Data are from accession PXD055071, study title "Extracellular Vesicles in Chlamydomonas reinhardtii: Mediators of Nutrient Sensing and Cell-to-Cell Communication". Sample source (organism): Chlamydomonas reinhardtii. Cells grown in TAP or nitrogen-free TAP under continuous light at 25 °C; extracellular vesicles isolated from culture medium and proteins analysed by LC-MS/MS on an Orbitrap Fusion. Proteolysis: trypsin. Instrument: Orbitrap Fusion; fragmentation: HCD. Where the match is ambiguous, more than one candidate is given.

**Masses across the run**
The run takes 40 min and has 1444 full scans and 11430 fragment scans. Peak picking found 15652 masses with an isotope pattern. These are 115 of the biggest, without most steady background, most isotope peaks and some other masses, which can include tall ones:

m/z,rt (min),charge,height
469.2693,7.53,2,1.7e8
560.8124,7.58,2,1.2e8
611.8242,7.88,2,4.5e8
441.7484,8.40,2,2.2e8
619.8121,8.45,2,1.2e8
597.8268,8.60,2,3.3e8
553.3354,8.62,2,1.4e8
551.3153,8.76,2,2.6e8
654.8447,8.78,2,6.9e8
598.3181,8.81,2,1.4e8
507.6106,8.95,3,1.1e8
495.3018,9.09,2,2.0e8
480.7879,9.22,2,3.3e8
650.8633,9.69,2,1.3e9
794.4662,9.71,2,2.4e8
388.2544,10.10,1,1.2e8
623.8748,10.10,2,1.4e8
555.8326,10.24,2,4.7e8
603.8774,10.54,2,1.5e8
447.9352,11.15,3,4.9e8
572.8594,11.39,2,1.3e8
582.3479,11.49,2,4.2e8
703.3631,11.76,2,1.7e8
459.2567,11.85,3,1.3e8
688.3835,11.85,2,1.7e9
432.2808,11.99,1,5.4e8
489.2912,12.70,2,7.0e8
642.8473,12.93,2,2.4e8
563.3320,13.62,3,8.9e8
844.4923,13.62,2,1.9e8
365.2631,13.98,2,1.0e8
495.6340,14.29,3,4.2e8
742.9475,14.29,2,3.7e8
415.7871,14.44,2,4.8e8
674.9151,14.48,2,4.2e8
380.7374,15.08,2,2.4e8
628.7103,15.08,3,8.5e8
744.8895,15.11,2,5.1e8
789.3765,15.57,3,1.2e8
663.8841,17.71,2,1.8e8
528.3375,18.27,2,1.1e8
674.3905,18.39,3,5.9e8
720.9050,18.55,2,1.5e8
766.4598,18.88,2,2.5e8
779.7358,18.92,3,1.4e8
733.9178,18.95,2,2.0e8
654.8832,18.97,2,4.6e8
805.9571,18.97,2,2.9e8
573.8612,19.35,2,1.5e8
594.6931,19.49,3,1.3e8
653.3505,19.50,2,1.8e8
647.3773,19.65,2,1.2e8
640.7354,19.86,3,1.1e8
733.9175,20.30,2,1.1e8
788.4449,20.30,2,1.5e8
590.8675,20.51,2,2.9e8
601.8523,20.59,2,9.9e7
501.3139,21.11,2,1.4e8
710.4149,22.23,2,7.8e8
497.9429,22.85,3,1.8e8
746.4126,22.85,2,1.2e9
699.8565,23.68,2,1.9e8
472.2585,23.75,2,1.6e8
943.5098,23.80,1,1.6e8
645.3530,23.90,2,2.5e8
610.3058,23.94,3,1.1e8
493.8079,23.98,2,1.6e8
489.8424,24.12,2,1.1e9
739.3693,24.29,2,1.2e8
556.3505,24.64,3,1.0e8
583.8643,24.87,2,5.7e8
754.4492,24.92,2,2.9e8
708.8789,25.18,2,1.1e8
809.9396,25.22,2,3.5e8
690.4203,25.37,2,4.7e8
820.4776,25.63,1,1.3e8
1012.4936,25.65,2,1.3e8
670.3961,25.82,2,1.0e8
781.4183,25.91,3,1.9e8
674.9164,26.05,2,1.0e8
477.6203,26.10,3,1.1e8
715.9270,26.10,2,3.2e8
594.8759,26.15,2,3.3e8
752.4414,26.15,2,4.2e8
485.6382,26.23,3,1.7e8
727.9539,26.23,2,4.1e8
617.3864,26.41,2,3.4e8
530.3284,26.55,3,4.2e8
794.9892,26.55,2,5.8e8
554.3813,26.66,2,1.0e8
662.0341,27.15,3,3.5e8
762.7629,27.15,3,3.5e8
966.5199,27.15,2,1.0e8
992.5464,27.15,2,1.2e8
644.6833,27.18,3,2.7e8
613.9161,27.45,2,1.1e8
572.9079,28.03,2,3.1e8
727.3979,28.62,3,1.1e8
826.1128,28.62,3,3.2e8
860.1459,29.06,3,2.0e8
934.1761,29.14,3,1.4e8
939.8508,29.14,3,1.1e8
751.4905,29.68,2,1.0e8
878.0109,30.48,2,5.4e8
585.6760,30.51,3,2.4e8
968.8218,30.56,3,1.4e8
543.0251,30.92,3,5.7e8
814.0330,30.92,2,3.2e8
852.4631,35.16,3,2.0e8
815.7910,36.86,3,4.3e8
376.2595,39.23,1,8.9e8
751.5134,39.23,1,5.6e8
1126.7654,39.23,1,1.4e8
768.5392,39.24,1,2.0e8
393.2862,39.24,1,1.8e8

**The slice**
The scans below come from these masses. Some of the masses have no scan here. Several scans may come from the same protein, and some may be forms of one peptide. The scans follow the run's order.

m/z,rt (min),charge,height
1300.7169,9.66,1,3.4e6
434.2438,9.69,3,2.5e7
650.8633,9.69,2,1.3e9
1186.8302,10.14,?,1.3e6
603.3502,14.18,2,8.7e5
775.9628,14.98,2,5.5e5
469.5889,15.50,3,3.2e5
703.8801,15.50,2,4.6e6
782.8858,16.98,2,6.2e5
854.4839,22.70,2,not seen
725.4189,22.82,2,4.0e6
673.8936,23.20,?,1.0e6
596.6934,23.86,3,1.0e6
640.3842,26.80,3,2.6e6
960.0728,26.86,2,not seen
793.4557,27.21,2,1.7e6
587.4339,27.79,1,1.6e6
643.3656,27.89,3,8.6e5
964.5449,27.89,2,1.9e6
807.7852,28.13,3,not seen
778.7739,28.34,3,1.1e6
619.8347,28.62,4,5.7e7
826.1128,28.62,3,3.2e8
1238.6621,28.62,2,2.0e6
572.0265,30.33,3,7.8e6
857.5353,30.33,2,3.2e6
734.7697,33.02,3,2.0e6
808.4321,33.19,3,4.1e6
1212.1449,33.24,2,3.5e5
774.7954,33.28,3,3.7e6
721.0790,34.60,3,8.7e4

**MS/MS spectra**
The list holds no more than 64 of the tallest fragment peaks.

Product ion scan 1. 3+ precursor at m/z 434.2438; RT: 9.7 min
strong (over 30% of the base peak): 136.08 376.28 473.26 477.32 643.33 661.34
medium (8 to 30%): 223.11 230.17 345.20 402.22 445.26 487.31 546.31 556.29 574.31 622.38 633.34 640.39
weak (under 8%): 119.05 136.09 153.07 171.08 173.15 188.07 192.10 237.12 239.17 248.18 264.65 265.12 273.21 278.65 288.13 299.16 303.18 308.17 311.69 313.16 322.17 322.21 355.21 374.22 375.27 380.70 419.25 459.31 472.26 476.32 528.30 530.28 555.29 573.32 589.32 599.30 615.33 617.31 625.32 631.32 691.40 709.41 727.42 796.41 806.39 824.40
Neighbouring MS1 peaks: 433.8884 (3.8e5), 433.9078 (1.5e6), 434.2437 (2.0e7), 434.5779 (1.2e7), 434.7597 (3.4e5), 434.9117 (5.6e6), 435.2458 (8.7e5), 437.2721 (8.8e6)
Peak annotations:
mz,ion
376.28,y1 +K(+229.16)
477.32,y2 +T
239.17,y2++
640.39,y3 +Y
727.42,y4 +S
345.20,b1 +(+229.16)-N(+0.98)
402.22,b2 +G
473.26,b3 +A
574.31,b4 +T
661.34,b5 +S
824.40,b6 +Y
459.31,y2-H2O
622.38,y3-H2O
311.69,y3-H2O++
709.41,y4-H2O
355.21,y4-H2O++
556.29,b4-H2O
643.33,b5-H2O
806.39,b6-H2O
374.22,a2
445.26,a3
546.31,a4
633.34,a5
796.41,a6
237.12,int(YT-CO)
265.12,int(YT)
136.08,immonium Y
230.17,tag ion
ID: (+229.16)-N(+0.98)GATSYTK(+229.16)
Confidence in the match: secure, 99%

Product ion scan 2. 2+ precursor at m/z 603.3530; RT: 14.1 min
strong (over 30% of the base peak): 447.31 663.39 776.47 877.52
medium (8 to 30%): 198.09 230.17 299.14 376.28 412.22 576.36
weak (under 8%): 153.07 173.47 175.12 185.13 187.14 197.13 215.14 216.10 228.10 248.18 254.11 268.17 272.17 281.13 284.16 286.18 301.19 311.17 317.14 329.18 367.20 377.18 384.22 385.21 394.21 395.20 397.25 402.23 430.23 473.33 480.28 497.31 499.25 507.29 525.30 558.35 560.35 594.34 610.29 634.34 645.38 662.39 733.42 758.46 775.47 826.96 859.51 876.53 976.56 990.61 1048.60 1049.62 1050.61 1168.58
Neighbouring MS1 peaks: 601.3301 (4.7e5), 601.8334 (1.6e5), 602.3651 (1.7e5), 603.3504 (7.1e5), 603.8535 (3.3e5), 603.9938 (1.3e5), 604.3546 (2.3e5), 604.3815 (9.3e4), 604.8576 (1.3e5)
Peak annotations:
mz,ion
376.28,y1 +K(+229.16)
447.31,y2 +A
576.36,y3 +E
663.39,y4 +S
776.47,y5 +I
877.52,y6 +T
990.61,y7 +L
216.10,b3 +GSA
329.18,b4 +L
430.23,b5 +T
558.35,y3-H2O
645.38,y4-H2O
758.46,y5-H2O
859.51,y6-H2O
198.09,b3-H2O
311.17,b4-H2O
412.22,b5-H2O
525.30,b6-H2O
301.19,a4
402.23,a5
594.34,precursor-H2O++
185.13,int(AL)
187.14,int(LT-CO)
197.13,int(LT-H2O)
215.14,int(LT)
268.17,int(ALT-H2O)
286.18,int(ALT)
230.17,tag ion
ID: GSALTISEAK(+229.16)
Confidence in the match: secure, 99%

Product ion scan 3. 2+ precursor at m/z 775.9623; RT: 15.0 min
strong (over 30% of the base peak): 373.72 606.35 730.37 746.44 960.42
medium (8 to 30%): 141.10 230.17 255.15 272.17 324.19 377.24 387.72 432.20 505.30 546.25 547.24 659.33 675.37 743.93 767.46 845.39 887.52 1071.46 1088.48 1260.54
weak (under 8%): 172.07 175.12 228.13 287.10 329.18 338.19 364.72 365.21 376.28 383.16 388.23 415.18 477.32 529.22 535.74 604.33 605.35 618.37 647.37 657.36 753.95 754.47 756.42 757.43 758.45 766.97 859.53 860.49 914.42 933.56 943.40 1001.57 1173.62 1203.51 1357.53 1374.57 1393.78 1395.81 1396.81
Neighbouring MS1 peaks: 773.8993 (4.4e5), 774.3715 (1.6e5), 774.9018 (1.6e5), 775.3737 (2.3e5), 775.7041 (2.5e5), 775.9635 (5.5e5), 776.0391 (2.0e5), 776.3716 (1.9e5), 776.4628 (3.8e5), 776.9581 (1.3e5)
Peak annotations:
mz,ion
376.28,y1 +K(+229.16)
477.32,y2 +T
933.56,y7
618.37,b4
766.97,precursor-H2O++
767.46,precursor-NH3++
230.17,tag ion
ID: (+229.16)-TSTVNGATLTK(+229.16)
Confidence in the match: outside chance, 25%
Other contenders: (+229.16)-GAAHARSRVLAGR (outside chance, 5%); something else (favoured, 70%)
More than one sequence is compatible with the scan.

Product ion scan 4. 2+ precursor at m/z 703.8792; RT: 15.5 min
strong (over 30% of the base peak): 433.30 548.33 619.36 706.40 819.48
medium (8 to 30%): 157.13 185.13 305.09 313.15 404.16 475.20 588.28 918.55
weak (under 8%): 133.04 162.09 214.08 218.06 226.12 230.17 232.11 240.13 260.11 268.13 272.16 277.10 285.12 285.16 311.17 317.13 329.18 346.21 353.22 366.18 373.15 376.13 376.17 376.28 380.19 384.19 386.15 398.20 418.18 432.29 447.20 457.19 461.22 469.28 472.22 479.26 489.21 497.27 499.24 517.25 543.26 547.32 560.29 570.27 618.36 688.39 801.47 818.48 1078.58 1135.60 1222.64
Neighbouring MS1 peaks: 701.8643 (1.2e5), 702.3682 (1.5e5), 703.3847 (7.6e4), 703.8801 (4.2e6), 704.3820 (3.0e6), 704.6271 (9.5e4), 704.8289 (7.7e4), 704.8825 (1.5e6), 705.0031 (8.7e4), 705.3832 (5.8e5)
Peak annotations:
mz,ion
376.28,y1 +K(+229.16)
433.30,y2 +G
548.33,y3 +D
619.36,y4 +A
706.40,y5 +S
819.48,y6 +L
918.55,y7 +V
1078.58,y8 +C(+57.02)
1135.60,y9 +G
1222.64,y10 +S
185.13,b2 +AI
272.16,b3 +S
329.18,b4 +G
588.28,b6 +C(+57.02)V
688.39,y5-H2O
801.47,y6-H2O
311.17,b4-H2O
570.27,b6-H2O
157.13,a2
560.29,a6
218.06,int(GC(+57.02))
232.11,int(C(+57.02)V-CO)
260.11,int(C(+57.02)V)
305.09,int(SGC(+57.02))
317.13,int(GC(+57.02)V)
404.16,int(SGC(+57.02)V)
418.18,int(ISGC(+57.02))
133.04,immonium C(cam)
230.17,tag ion
ID: AISGC(+57.02)VLSADGK(+229.16)
Confidence in the match: secure, 99%

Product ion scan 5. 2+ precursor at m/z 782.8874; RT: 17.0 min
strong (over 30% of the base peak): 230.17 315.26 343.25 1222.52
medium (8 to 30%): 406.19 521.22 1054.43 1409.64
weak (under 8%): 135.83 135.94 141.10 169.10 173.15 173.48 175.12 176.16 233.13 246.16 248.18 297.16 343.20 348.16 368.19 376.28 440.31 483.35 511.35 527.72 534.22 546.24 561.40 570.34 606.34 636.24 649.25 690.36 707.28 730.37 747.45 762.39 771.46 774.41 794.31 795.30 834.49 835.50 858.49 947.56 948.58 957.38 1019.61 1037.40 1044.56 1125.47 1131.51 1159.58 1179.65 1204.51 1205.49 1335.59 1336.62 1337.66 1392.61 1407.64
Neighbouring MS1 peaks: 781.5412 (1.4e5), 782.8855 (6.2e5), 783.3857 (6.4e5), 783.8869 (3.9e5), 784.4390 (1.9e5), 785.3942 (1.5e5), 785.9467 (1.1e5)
Peak annotations:
mz,ion
175.12,y1 +R
246.16,y2 +A
406.19,y3 +C(+57.02)
521.22,y4 +D
636.24,y5 +D
707.28,y6 +A
794.31,y7 +S
957.38,y8 +Y
1054.43,y9 +P
527.72,y9++
1125.47,y10 +A
1222.52,y11 +P
343.25,b1 +(+229.16)-I
440.31,b2 +P
511.35,b3 +A
771.46,b5 +PY
858.49,b6 +S
1044.56,b8 +AD
1159.58,b9 +D
1037.40,y9-NH3
1204.51,y11-H2O
1205.49,y11-NH3
315.26,a1
483.35,a3
141.10,int(PA-CO)
169.10,int(PA)
348.16,int(PYS)
534.22,int(PYSAD)
230.17,tag ion
ID: (+229.16)-IPAPYSADDC(+57.02)AR
Confidence in the match: secure, 99%

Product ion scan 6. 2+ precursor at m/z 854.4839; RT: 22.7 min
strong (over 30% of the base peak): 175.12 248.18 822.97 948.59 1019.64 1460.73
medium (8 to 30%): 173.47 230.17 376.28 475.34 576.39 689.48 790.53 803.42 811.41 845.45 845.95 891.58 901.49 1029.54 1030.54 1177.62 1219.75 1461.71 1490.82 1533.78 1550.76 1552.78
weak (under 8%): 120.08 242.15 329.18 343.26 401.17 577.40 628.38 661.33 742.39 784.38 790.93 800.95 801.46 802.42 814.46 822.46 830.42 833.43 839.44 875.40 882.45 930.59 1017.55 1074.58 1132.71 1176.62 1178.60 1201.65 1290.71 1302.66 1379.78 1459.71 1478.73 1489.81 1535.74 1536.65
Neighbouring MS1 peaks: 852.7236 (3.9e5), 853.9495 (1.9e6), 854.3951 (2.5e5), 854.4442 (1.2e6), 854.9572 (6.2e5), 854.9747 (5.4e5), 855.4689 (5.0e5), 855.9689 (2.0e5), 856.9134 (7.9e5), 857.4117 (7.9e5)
Peak annotations:
mz,ion
376.28,y1 +K(+229.16)
475.34,y2 +V
576.39,y3 +T
689.48,y4 +L
790.53,y5 +T
891.58,y6 +T
948.59,y7 +G
1019.64,y8 +A
1132.71,y9 +L
1219.75,y10 +S
1379.78,y11 +C(+57.02)
242.15,b3 +GLA
329.18,b4 +S
230.17,tag ion
ID: GLASC(+57.02)SLAGTTLTVK(+229.16)
Confidence in the match: secure, 99%

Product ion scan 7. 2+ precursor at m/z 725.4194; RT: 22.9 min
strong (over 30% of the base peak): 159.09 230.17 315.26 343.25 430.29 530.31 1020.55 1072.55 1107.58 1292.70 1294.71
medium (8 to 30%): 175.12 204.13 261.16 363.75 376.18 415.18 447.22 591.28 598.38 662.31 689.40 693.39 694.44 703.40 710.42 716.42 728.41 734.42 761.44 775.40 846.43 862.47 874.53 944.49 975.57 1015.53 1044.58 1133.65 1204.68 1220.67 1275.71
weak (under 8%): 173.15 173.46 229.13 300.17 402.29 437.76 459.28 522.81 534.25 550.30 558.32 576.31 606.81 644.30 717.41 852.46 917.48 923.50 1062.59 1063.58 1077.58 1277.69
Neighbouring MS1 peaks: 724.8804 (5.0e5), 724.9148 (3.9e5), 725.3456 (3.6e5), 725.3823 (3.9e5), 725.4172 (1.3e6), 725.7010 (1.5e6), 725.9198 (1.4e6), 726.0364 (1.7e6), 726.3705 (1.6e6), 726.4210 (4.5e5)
Peak annotations:
mz,ion
175.12,y1 +R
576.31,y6
689.40,y7 +L
852.46,y8 +Y
923.50,y9 +A
1020.55,y10 +P
1107.58,y11 +S
343.25,b1 +(+229.16)-I
430.29,b2 +S
598.38,b4 +PA
761.44,b5 +Y
874.53,b6 +L
975.57,b7 +T
1062.59,b8 +S
1133.65,b9 +A
1204.68,b10 +A
1275.71,b11 +A
229.13,y2-NH3
300.17,y3-NH3
1044.58,b8-H2O
315.26,a1
402.29,a2
716.42,precursor-H2O++
230.17,tag ion
ID: (+229.16)-ISPAYLTSAAAR
Confidence in the match: secure, 99%

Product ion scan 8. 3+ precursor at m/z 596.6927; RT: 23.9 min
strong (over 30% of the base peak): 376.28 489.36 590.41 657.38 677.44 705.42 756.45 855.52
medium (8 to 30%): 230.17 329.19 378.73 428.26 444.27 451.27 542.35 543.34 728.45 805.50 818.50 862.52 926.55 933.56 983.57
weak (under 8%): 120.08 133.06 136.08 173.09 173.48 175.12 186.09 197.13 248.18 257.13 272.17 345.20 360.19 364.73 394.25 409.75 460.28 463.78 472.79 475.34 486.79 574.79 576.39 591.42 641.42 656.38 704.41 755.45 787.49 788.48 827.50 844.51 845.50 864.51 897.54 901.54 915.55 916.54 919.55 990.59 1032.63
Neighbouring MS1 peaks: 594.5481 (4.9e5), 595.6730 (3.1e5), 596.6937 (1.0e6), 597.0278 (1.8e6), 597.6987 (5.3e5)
Peak annotations:
mz,ion
376.28,y1 +K(+229.16)
489.36,y2 +L
590.41,y3 +T
677.44,y4 +S
805.50,y5 +Q
862.52,y6 +G
933.56,y7 +A
1032.63,y8 +V
345.20,b1 +(+229.16)-D
444.27,b2 +V
543.34,b3 +V
657.38,b4 +N
756.45,b5 +V
855.52,b6 +V
926.55,b7 +A
983.57,b8 +G
787.49,y5-H2O
788.48,y5-NH3
394.25,y5-H2O++
844.51,y6-H2O
845.50,y6-NH3
915.55,y7-H2O
916.54,y7-NH3
728.45,a5
186.09,int(GQ)
257.13,int(AGQ)
230.17,tag ion
ID: (+229.16)-DVVNVVAGQSTLK(+229.16)
Confidence in the match: secure, 99%

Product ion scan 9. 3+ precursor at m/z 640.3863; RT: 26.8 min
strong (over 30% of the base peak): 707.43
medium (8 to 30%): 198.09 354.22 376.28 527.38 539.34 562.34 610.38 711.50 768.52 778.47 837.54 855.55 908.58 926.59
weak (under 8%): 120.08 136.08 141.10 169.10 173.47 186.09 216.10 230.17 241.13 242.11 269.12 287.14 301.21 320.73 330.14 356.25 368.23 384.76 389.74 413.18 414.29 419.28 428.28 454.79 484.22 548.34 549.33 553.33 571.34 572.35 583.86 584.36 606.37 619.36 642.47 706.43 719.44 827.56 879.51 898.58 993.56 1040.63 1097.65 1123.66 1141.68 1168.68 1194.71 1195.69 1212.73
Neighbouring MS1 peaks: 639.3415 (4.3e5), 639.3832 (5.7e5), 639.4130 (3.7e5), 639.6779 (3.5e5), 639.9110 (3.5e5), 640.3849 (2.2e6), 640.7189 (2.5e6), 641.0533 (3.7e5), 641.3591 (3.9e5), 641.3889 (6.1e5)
Peak annotations:
mz,ion
376.28,y1 +K(+229.16)
539.34,y2 +Y
610.38,y3 +A
707.43,y4 +P
354.22,y4++
778.47,y5 +A
389.74,y5++
879.51,y6 +T
993.56,y7 +N
301.21,b1 +(+229.16)-A
414.29,b2 +L
527.38,b3 +L
711.50,b5 +LA
768.52,b6 +G
855.55,b7 +S
926.59,b8 +A
1040.63,b9 +N
1141.68,b10 +T
1212.73,b11 +A
837.54,b7-H2O
908.58,b8-H2O
1123.66,b10-H2O
1194.71,b11-H2O
1195.69,b11-NH3
827.56,a7
141.10,int(AP-CO)
169.10,int(AP)
186.09,int(AN)
198.09,int(NT-H2O)
216.10,int(NT)
269.12,int(ANT-H2O)
287.14,int(ANT)
330.14,int(GSAN)
136.08,immonium Y
230.17,tag ion
ID: (+229.16)-ALLLAGSANTAPAYK(+229.16)
Confidence in the match: secure, 99%

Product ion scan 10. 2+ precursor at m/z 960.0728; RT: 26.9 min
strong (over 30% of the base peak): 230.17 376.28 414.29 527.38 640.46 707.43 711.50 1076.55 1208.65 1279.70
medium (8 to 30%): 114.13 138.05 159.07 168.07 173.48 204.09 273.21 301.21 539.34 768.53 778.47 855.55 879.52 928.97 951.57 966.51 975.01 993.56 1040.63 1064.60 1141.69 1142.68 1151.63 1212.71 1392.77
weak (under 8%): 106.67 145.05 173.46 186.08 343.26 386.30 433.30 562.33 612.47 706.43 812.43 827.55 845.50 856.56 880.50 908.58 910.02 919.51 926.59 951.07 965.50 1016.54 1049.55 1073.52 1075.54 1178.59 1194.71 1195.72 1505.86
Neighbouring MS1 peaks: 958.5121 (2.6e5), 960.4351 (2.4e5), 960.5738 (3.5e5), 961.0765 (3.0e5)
Same neutral mass as scan 9, at another charge and at about the same time. The peaks in common include that scan's b10, b11, y1, y2, y4, y5, y6 and y7.
Peak annotations:
mz,ion
376.28,y1 +K(+229.16)
539.34,y2 +Y
707.43,y4 +PA
778.47,y5 +A
879.52,y6 +T
993.56,y7 +N
1064.60,y8 +A
1151.63,y9 +S
1208.65,y10 +G
1279.70,y11 +A
1392.77,y12 +L
1505.86,y13 +L
301.21,b1 +(+229.16)-A
414.29,b2 +L
527.38,b3 +L
640.46,b4 +L
711.50,b5 +A
768.53,b6 +G
855.55,b7 +S
926.59,b8 +A
1040.63,b9 +N
1141.69,b10 +T
1212.71,b11 +A
908.58,b8-H2O
1194.71,b11-H2O
273.21,a1
386.30,a2
612.47,a4
827.55,a7
951.07,precursor-H2O++
951.57,precursor-NH3++
230.17,tag ion
ID: (+229.16)-ALLLAGSANTAPAYK(+229.16)
Confidence in the match: secure, 99%

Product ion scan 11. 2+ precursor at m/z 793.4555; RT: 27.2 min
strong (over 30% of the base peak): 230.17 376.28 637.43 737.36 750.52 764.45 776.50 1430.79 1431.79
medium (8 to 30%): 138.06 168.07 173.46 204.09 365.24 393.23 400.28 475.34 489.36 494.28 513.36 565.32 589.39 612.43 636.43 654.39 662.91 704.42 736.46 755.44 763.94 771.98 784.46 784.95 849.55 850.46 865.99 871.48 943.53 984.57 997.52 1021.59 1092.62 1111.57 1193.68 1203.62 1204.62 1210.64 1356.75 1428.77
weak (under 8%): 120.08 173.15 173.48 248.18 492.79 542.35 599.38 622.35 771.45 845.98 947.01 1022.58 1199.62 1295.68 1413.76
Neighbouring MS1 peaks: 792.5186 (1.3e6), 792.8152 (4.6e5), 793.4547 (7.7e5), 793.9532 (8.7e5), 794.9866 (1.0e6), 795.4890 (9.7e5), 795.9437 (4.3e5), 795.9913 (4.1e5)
Peak annotations:
mz,ion
376.28,y1 +K(+229.16)
475.34,y2 +V
589.39,y3 +N
736.46,y4 +F
849.55,y5 +I
1021.59,y7 +GD
1092.62,y8 +A
1193.68,y9 +T
393.23,b1 +(+229.16)-Y
494.28,b2 +T
565.32,b3 +A
622.35,b4 +G
737.36,b5 +D
850.46,b6 +I
997.52,b7 +F
1111.57,b8 +N
1210.64,b9 +V
365.24,a1
784.95,precursor-NH3++
120.08,immonium F
230.17,tag ion
ID: (+229.16)-YTAGDIFNVK(+229.16)
Confidence in the match: secure, 99%

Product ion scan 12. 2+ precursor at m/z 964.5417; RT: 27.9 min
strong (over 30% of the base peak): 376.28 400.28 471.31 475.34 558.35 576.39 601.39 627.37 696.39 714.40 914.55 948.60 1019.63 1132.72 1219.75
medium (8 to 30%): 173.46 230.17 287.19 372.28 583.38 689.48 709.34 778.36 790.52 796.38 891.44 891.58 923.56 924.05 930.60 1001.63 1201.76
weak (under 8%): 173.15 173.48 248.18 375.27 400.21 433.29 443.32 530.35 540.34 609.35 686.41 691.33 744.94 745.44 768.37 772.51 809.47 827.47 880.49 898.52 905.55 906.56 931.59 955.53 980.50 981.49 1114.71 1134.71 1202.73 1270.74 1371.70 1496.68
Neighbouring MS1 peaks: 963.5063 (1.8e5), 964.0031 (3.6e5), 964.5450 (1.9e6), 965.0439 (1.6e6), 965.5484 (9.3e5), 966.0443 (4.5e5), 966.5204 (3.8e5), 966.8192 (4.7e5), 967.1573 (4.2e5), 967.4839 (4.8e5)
Against scan 6, the neutral mass is about 220.12 Da heavier. Shared peaks include scan 6's y3, y4, y5, y6, y7, y8, y9 and y10.
Peak annotations:
mz,ion
376.28,y1 +K(+229.16)
475.34,y2 +V
576.39,y3 +T
689.48,y4 +L
790.52,y5 +T
891.58,y6 +T
948.60,y7 +G
1019.63,y8 +A
1132.72,y9 +L
1219.75,y10 +S
287.19,b1 +(+229.16)-G
400.28,b2 +L
471.31,b3 +A
558.35,b4 +S
709.34,b5 +C(+47.98)
796.38,b6 +S
980.50,b8 +LA
772.51,y5-H2O
1001.63,y8-H2O
1114.71,y9-H2O
540.34,b4-H2O
691.33,b5-H2O
778.36,b6-H2O
891.44,b7-H2O
372.28,a2
443.32,a3
530.35,a4
230.17,tag ion
ID: (+229.16)-GLASC(+47.98)SLAGTTLTVK(+229.16)
Confidence in the match: probable, 90%

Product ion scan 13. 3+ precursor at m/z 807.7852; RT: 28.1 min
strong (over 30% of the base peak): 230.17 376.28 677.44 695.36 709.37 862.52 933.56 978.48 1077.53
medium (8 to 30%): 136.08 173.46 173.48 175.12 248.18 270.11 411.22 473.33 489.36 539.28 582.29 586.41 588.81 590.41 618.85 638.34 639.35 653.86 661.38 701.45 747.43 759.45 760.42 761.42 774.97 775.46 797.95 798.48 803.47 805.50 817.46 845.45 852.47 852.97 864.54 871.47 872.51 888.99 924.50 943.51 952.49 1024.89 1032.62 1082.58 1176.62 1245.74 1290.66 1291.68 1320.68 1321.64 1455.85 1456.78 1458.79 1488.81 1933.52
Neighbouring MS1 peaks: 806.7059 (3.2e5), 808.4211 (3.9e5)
Against scan 8, this peptide measures about 633.28 Da heavier. The peaks in common include that scan's y1, y2, y3, y4, y5, y6, y7 and y8. Moved by the same mass: scan 8's b1 to 978.48 (b8 here), b3 to 1176.62 (b10 here), b4 to 1290.66 (b11 here).
Peak annotations:
mz,ion
376.28,y1 +K(+229.16)
489.36,y2 +L
590.41,y3 +T
677.44,y4 +S
805.50,y5 +Q
862.52,y6 +G
933.56,y7 +A
1032.62,y8 +V
1245.74,y10 +NV
638.34,b4
709.37,b5 +A
978.48,b8 +PGD
1176.62,b10 +VV
1290.66,b11 +N
270.11,int(PGD)
582.29,int(PGDVVN)
136.08,immonium Y
230.17,tag ion
ID: (+229.16)-SGTYAPGDVVNVVAGQSTLK(+229.16)
Confidence in the match: secure, 99%

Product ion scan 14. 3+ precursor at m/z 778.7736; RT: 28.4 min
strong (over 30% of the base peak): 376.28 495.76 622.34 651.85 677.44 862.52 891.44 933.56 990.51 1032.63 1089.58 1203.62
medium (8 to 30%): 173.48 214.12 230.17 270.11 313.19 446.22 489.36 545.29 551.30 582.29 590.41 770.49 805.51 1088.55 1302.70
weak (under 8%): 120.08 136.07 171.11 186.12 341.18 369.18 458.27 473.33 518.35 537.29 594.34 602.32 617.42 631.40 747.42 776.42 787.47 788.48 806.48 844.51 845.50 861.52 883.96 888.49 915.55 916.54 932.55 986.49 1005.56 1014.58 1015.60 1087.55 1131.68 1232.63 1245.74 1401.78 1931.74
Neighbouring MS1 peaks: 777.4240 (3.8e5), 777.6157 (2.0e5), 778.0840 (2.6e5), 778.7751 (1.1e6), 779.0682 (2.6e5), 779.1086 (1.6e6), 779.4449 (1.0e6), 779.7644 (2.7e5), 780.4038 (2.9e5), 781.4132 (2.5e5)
Against scan 13, the neutral mass is about 87.03 Da lighter. Shared peaks include scan 13's y2, y3, y4, y5, y6, y7, y8 and y10. Moved by the same mass: scan 13's b4 to 551.30 (b3 here), b5 to 622.34 (b4 here), b8 to 891.44 (b7 here), b10 to 1089.58 (b9 here), b11 to 1203.62 (b10 here).
Peak annotations:
mz,ion
376.28,y1 +K(+229.16)
489.36,y2 +L
590.41,y3 +T
677.44,y4 +S
805.51,y5 +Q
862.52,y6 +G
933.56,y7 +A
1032.63,y8 +V
1245.74,y10 +NV
551.30,b3 +(+229.16)-GTY
622.34,b4 +A
776.42,b6 +PG
891.44,b7 +D
990.51,b8 +V
1089.58,b9 +V
1203.62,b10 +N
1302.70,b11 +V
788.48,y5-NH3
844.51,y6-H2O
845.50,y6-NH3
915.55,y7-H2O
916.54,y7-NH3
458.27,y7-H2O++
1015.60,y8-NH3
594.34,a4
171.11,int(VA)
186.12,int(VN-CO)
214.12,int(VN)
270.11,int(PGD)
313.19,int(VVN)
369.18,int(PGDV)
582.29,int(PGDVVN)
136.07,immonium Y
230.17,tag ion
ID: (+229.16)-GTYAPGDVVNVVAGQSTLK(+229.16)
Confidence in the match: secure, 99%

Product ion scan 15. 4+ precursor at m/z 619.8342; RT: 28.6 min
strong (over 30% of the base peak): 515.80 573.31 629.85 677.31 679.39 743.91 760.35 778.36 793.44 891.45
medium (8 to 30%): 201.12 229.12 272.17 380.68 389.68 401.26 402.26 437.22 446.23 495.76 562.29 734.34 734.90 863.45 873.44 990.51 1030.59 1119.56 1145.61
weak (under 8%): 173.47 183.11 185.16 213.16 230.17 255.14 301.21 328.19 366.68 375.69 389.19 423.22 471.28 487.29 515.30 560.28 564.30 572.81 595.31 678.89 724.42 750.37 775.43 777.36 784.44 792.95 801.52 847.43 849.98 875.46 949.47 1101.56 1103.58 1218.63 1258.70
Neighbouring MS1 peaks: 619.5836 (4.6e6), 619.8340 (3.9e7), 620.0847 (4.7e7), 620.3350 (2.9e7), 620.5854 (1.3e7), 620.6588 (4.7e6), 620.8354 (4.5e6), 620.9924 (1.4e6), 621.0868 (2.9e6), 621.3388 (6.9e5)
Peak annotations:
mz,ion
272.17,y2 +PR
801.52,y5 +ATK(+229.16)
401.26,y5++
487.29,y7++ +GD
1030.59,y8 +G
515.80,y8++
1145.61,y9 +N(+0.98)
573.31,y9++
1258.70,y10 +L
629.85,y10++
679.39,y11++ +V
743.91,y12++ +E
793.44,y13++ +V
849.98,y14++ +I
301.21,b1 +(+229.16)-A
402.26,b2 +T
562.29,b3 +C(+57.02)
677.31,b4 +D
778.36,b5 +T
891.45,b6 +I
990.51,b7 +V
1119.56,b8 +E
1218.63,b9 +V
255.14,y2-NH3
564.30,y9-H2O++
734.90,y12-H2O++
784.44,y13-H2O++
760.35,b5-H2O
873.44,b6-H2O
750.37,a5
863.45,a6
185.16,int(IV-CO)
201.12,int(VE-CO)
213.16,int(IV)
229.12,int(VE)
328.19,int(VEV)
230.17,tag ion
ID: (+229.16)-ATC(+57.02)DTIVEVLN(+0.98)GGDATK(+229.16)PR
Confidence in the match: secure, 99%

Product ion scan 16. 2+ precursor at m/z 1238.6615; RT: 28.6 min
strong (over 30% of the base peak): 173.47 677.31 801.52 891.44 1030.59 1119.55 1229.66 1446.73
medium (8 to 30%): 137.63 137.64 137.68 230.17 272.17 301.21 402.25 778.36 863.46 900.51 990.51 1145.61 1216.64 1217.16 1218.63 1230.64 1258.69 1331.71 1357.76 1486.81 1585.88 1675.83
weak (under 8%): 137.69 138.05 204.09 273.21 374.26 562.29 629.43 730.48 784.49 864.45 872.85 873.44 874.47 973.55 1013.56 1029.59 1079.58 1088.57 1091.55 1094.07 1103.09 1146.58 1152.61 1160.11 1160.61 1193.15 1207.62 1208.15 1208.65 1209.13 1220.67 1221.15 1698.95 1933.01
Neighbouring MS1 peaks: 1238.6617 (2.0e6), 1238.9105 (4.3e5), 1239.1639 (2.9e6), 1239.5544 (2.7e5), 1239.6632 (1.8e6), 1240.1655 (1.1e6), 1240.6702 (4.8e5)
Same neutral mass as scan 15, at another charge and at about the same time. The peaks in common include that scan's b7, b8, b9, y2, y5, y8, y9 and y10.
Peak annotations:
mz,ion
272.17,y2 +PR
629.43,y3 +K(+229.16)
730.48,y4 +T
801.52,y5 +A
973.55,y7 +GD
1030.59,y8 +G
1145.61,y9 +N(+0.98)
1258.69,y10 +L
1357.76,y11 +V
1486.81,y12 +E
1585.88,y13 +V
1698.95,y14 +I
900.51,y15++ +T
1088.57,y18++ +TC(+57.02)D
301.21,b1 +(+229.16)-A
402.25,b2 +T
562.29,b3 +C(+57.02)
677.31,b4 +D
778.36,b5 +T
891.44,b6 +I
990.51,b7 +V
1119.55,b8 +E
1218.63,b9 +V
1331.71,b10 +L
1446.73,b11 +N(+0.98)
1675.83,b14 +GGD
1103.09,b17++ +ATK(+229.16)
784.49,y5-NH3
1013.56,y8-NH3
1079.58,y18-H2O++
873.44,b6-H2O
1094.07,b17-H2O++
273.21,a1
374.26,a2
1229.66,precursor-H2O++
230.17,tag ion
ID: (+229.16)-ATC(+57.02)DTIVEVLN(+0.98)GGDATK(+229.16)PR
Confidence in the match: secure, 99%

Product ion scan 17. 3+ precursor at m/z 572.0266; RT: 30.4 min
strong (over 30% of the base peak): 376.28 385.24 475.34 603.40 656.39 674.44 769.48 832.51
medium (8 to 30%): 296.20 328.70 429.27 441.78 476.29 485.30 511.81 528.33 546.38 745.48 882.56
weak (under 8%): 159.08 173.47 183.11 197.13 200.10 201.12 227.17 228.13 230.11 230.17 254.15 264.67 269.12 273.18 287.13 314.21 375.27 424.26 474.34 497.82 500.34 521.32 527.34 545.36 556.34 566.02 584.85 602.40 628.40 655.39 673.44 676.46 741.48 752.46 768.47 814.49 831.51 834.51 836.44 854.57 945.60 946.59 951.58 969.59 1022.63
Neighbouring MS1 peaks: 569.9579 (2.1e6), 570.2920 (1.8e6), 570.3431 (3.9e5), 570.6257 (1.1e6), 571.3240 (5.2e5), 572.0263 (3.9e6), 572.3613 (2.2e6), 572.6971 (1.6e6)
Peak annotations:
mz,ion
376.28,y1 +K(+229.16)
475.34,y2 +V
546.38,y3 +A
603.40,y4 +G
674.44,y5 +A
745.48,y6 +A
832.51,y7 +S
429.27,b3 +(+229.16)-GAA
528.33,b4 +V
656.39,b5 +Q
769.48,b6 +L
882.56,b7 +L
969.59,b8 +S
814.49,y7-H2O
951.58,b8-H2O
1022.63,b9-H2O
500.34,a4
628.40,a5
741.48,a6
854.57,a7
159.08,int(SA)
183.11,int(LS-H2O)
200.10,int(AAG)
201.12,int(LS)
227.17,int(LL)
228.13,int(VQ)
230.11,int(SAA)
287.13,int(SAAG)
296.20,int(LLS-H2O)
314.21,int(LLS)
385.24,int(LLSA)
230.17,tag ion
ID: (+229.16)-GAAVQLLSAAGAVK(+229.16)
Confidence in the match: secure, 99%

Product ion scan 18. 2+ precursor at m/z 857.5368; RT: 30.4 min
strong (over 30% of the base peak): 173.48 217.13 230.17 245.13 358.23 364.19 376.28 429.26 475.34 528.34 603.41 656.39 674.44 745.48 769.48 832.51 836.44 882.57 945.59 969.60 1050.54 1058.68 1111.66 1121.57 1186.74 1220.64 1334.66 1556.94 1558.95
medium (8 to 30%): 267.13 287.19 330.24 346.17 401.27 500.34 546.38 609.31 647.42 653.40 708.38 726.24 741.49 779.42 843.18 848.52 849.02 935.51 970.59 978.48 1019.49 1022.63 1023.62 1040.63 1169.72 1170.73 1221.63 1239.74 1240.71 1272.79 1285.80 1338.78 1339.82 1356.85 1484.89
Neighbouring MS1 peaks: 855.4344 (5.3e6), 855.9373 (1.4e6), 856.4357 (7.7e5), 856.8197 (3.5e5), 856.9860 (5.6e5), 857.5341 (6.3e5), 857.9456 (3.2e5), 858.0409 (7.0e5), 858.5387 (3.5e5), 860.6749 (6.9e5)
Same neutral mass as scan 17, in a different charge state and at about the same time. Shared peaks include that scan's b8, y1, y2, y3, y4, y5, y6 and y7.
Peak annotations:
mz,ion
376.28,y1 +K(+229.16)
475.34,y2 +V
546.38,y3 +A
603.41,y4 +G
674.44,y5 +A
745.48,y6 +A
832.51,y7 +S
945.59,y8 +L
1058.68,y9 +L
1186.74,y10 +Q
1285.80,y11 +V
1356.85,y12 +A
287.19,b1 +(+229.16)-G
358.23,b2 +A
429.26,b3 +A
528.34,b4 +V
656.39,b5 +Q
769.48,b6 +L
882.57,b7 +L
969.60,b8 +S
1040.63,b9 +A
1111.66,b10 +A
1239.74,b12 +GA
1338.78,b13 +V
1169.72,y10-NH3
1339.82,y12-NH3
1022.63,b9-H2O
1023.62,b9-NH3
330.24,a2
401.27,a3
500.34,a4
741.49,a6
848.52,precursor-H2O++
849.02,precursor-NH3++
230.17,tag ion
ID: (+229.16)-GAAVQLLSAAGAVK(+229.16)
Confidence in the match: secure, 99%

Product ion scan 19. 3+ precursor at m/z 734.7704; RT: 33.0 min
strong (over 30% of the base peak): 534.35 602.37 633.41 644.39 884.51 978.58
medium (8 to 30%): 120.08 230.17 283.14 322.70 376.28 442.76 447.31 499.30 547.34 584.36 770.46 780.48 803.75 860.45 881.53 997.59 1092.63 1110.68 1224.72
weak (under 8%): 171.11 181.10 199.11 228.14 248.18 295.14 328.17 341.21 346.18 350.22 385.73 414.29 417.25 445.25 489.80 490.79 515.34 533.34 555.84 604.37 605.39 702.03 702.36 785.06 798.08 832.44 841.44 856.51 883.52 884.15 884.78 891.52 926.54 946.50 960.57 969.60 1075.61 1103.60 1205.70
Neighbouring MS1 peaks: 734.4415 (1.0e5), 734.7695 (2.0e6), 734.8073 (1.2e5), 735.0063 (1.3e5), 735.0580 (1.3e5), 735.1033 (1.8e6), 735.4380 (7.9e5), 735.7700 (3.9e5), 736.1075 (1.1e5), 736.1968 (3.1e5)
Peak annotations:
mz,ion
376.28,y1 +K(+229.16)
447.31,y2 +A
534.35,y3 +S
633.41,y4 +V
780.48,y5 +F
881.53,y6 +T
978.58,y7 +P
489.80,y7++
1092.63,y8 +N
414.29,b2 +(+229.16)-LA
515.34,b3 +T
602.37,b4 +S
770.46,b6 +PA
884.51,b7 +N
997.59,b8 +I
1110.68,b9 +L
1224.72,b10 +N
960.57,y7-H2O
1075.61,y8-NH3
584.36,b4-H2O
856.51,a7
171.11,int(PT-CO)
181.10,int(PT-H2O)
199.11,int(PT)
228.14,int(NI)
283.14,int(PAN)
328.17,int(PTF-H2O)
346.18,int(PTF)
445.25,int(PTFV)
120.08,immonium F
230.17,tag ion
ID: (+229.16)-LATSPANILNPTFVSAK(+229.16)
Confidence in the match: secure, 99%

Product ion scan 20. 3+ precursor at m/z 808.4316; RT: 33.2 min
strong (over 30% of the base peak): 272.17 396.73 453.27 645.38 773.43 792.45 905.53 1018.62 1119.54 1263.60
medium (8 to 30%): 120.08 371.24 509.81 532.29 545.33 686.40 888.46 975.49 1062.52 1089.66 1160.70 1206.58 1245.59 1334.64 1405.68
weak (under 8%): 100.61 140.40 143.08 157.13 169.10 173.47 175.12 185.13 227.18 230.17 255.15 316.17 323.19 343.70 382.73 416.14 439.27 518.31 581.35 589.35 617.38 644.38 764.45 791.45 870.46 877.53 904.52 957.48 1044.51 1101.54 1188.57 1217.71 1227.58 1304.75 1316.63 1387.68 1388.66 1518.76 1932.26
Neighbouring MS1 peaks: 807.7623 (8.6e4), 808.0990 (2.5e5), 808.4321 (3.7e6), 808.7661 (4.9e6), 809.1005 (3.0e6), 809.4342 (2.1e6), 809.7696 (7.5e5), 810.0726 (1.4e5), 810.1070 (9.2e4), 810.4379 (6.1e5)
Peak annotations:
mz,ion
175.12,y1 +R
272.17,y2 +P
371.24,y3 +V
518.31,y4 +F
589.35,y5 +A
686.40,y6 +P
343.70,y6++
773.43,y7 +S
888.46,y8 +D
975.49,y9 +S
1062.52,y10 +S
1119.54,y11 +G
1206.58,y12 +S
1263.60,y13 +G
1334.64,y14 +A
1405.68,y15 +A
1518.76,y16 +L
532.29,b3 +(+229.16)-SSQ
645.38,b4 +L
792.45,b5 +F
905.53,b6 +L
1018.62,b7 +L
1089.66,b8 +A
1160.70,b9 +A
1217.71,b10 +G
1304.75,b11 +S
255.15,y2-NH3
870.46,y8-H2O
957.48,y9-H2O
1044.51,y10-H2O
1101.54,y11-H2O
1188.57,y12-H2O
1245.59,y13-H2O
1316.63,y14-H2O
1388.66,y15-NH3
617.38,a4
764.45,a5
877.53,a6
143.08,int(AA)
157.13,int(LA-CO)
169.10,int(PA)
185.13,int(LA)
227.18,int(LL)
316.17,int(PAF)
120.08,immonium F
230.17,tag ion
ID: (+229.16)-SSQLFLLAAGSGSSDSPAFVPR
Confidence in the match: secure, 99%

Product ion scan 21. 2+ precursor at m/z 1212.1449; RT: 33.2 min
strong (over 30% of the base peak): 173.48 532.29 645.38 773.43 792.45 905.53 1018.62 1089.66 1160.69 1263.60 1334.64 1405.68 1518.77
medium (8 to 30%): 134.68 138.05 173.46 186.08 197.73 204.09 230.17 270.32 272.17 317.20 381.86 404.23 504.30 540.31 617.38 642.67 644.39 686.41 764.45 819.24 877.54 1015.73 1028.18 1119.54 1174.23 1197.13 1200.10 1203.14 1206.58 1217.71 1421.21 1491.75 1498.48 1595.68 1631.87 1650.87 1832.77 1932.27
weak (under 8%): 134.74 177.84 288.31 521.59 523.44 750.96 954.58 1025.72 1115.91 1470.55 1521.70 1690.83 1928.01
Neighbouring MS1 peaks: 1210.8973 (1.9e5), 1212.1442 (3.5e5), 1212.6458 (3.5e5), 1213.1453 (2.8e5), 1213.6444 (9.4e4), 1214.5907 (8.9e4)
Same neutral mass as scan 20, in a different charge state and at about the same time. Shared peaks include that scan's y6, y7, y11, y12, y13, y14, y15 and y16.
Peak annotations:
mz,ion
272.17,y2 +PR
686.41,y6
773.43,y7 +S
1119.54,y11
1206.58,y12 +S
1263.60,y13 +G
1334.64,y14 +A
1405.68,y15 +A
1518.77,y16 +L
1631.87,y17 +L
317.20,b1 +(+229.16)-S
404.23,b2 +S
532.29,b3 +Q
645.38,b4 +L
792.45,b5 +F
905.53,b6 +L
1018.62,b7 +L
1089.66,b8 +A
1160.69,b9 +A
1217.71,b10 +G
1650.87,b15
504.30,a3
617.38,a4
764.45,a5
877.54,a6
1203.14,precursor-H2O++
230.17,tag ion
ID: (+229.16)-SSQLFLLAAGSGSSDSPAFVPR
Confidence in the match: secure, 99%

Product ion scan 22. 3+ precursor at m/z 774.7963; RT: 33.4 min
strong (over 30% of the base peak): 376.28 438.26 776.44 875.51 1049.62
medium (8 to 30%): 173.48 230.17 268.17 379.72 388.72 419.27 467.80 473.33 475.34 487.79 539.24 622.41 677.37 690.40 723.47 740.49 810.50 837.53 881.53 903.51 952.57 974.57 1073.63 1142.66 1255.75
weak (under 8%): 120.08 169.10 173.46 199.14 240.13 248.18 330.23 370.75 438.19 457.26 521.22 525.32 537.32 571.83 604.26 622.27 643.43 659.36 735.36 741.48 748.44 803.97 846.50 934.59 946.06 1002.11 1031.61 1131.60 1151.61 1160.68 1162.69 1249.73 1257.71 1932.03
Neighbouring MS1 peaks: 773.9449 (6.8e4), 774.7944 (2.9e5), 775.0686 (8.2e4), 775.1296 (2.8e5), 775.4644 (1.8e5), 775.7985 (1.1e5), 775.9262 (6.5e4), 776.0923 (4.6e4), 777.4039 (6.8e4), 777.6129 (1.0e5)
Peak annotations:
mz,ion
376.28,y1 +K(+229.16)
475.34,y2 +V
622.41,y3 +F
723.47,y4 +T
810.50,y5 +S
881.53,y6 +A
952.57,y7 +A
1049.62,y8 +P
525.32,y8++
1249.73,y10 +SL
677.37,b5
776.44,b6 +V
875.51,b7 +V
974.57,b8 +V
1073.63,b9 +V
1160.68,b10 +S
1031.61,y8-H2O
659.36,b5-H2O
1142.66,b10-H2O
1255.75,b11-H2O
169.10,int(PA)
199.14,int(VV)
240.13,int(PAA)
120.08,immonium F
230.17,tag ion
ID: (+229.16)-ATSTSVVVVSLPAASTFVK(+229.16)
Confidence in the match: secure, 99%

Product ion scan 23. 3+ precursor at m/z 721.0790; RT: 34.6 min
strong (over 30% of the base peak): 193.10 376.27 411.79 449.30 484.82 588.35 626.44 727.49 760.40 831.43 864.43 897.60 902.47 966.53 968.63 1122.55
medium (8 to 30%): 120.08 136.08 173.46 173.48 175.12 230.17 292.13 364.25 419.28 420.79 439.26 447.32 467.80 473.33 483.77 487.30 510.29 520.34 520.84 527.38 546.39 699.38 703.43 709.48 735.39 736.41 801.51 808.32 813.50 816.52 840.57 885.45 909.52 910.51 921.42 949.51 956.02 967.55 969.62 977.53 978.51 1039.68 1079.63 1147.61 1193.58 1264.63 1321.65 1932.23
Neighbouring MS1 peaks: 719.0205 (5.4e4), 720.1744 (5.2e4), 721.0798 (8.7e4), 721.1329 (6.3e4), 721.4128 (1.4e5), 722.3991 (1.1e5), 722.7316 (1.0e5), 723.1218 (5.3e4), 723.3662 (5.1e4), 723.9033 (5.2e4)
Peak annotations: no ion series assigned
ID: none found

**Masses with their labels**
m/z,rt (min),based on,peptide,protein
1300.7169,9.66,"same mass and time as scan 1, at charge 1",(+229.16)-N(+0.98)GATSYTK(+229.16),Uncharacterized protein (A0A2K3DCH9)
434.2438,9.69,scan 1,(+229.16)-N(+0.98)GATSYTK(+229.16),Uncharacterized protein (A0A2K3DCH9)
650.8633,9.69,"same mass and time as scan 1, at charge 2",(+229.16)-N(+0.98)GATSYTK(+229.16),Uncharacterized protein (A0A2K3DCH9)
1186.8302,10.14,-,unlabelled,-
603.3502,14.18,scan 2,GSALTISEAK(+229.16),Uncharacterized protein (A0A2K3DCH9)
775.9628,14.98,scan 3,(+229.16)-TSTVNGATLTK(+229.16) (only a guess),"Uncharacterized protein (A0A2K3DCH9), if the peptide is right"
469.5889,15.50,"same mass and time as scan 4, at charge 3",AISGC(+57.02)VLSADGK(+229.16),Uncharacterized protein (A0A2K3DCH9)
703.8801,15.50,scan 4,AISGC(+57.02)VLSADGK(+229.16),Uncharacterized protein (A0A2K3DCH9)
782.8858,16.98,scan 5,(+229.16)-IPAPYSADDC(+57.02)AR,Uncharacterized protein (A0A2K3DCH9)
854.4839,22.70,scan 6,GLASC(+57.02)SLAGTTLTVK(+229.16),Uncharacterized protein (A0A2K3DCH9)
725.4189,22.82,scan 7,(+229.16)-ISPAYLTSAAAR,Uncharacterized protein (A0A2K3DCH9)
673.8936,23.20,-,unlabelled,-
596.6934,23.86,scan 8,(+229.16)-DVVNVVAGQSTLK(+229.16),Uncharacterized protein (A0A2K3DCH9)
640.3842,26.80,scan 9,(+229.16)-ALLLAGSANTAPAYK(+229.16),Uncharacterized protein (A0A2K3DCH9)
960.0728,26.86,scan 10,(+229.16)-ALLLAGSANTAPAYK(+229.16),Uncharacterized protein (A0A2K3DCH9)
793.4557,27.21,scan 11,(+229.16)-YTAGDIFNVK(+229.16),Uncharacterized protein (A0A2K3DCH9)
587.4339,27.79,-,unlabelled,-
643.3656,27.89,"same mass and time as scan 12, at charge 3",(+229.16)-GLASC(+47.98)SLAGTTLTVK(+229.16),Uncharacterized protein (A0A2K3DCH9)
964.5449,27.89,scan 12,(+229.16)-GLASC(+47.98)SLAGTTLTVK(+229.16),Uncharacterized protein (A0A2K3DCH9)
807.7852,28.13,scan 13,(+229.16)-SGTYAPGDVVNVVAGQSTLK(+229.16),Uncharacterized protein (A0A2K3DCH9)
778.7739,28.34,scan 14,(+229.16)-GTYAPGDVVNVVAGQSTLK(+229.16),Uncharacterized protein (A0A2K3DCH9)
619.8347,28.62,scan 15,(+229.16)-ATC(+57.02)DTIVEVLN(+0.98)GGDATK(+229.16)PR,Uncharacterized protein (A0A2K3DCH9)
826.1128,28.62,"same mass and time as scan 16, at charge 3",(+229.16)-ATC(+57.02)DTIVEVLN(+0.98)GGDATK(+229.16)PR,Uncharacterized protein (A0A2K3DCH9)
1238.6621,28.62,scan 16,(+229.16)-ATC(+57.02)DTIVEVLN(+0.98)GGDATK(+229.16)PR,Uncharacterized protein (A0A2K3DCH9)
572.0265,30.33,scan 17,(+229.16)-GAAVQLLSAAGAVK(+229.16),Uncharacterized protein (A0A2K3DCH9)
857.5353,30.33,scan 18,(+229.16)-GAAVQLLSAAGAVK(+229.16),Uncharacterized protein (A0A2K3DCH9)
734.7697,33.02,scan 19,(+229.16)-LATSPANILNPTFVSAK(+229.16),Uncharacterized protein (A0A2K3DCH9)
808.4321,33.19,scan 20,(+229.16)-SSQLFLLAAGSGSSDSPAFVPR,Uncharacterized protein (A0A2K3DCH9)
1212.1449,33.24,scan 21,(+229.16)-SSQLFLLAAGSGSSDSPAFVPR,Uncharacterized protein (A0A2K3DCH9)
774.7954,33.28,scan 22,(+229.16)-ATSTSVVVVSLPAASTFVK(+229.16),Uncharacterized protein (A0A2K3DCH9)
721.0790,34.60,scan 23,unlabelled,-

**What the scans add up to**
- Scans 1, 2, 4, 5, 6, 7, 8, 9, 10, 11, 12, 13, 14, 15, 16, 17, 18, 19, 20, 21 and 22: 16 peptides of Uncharacterized protein (CHLRE_09g392867v5, A0A2K3DCH9). These scans cover residues 13-26, 47-74, 266-275, 320-331, 345-356, 696-727, 1020-1055, 1195-1209, 1231-1245, 1361-1372 and 1395-1413 of its 4389 residues. Scan 3 may belong here too.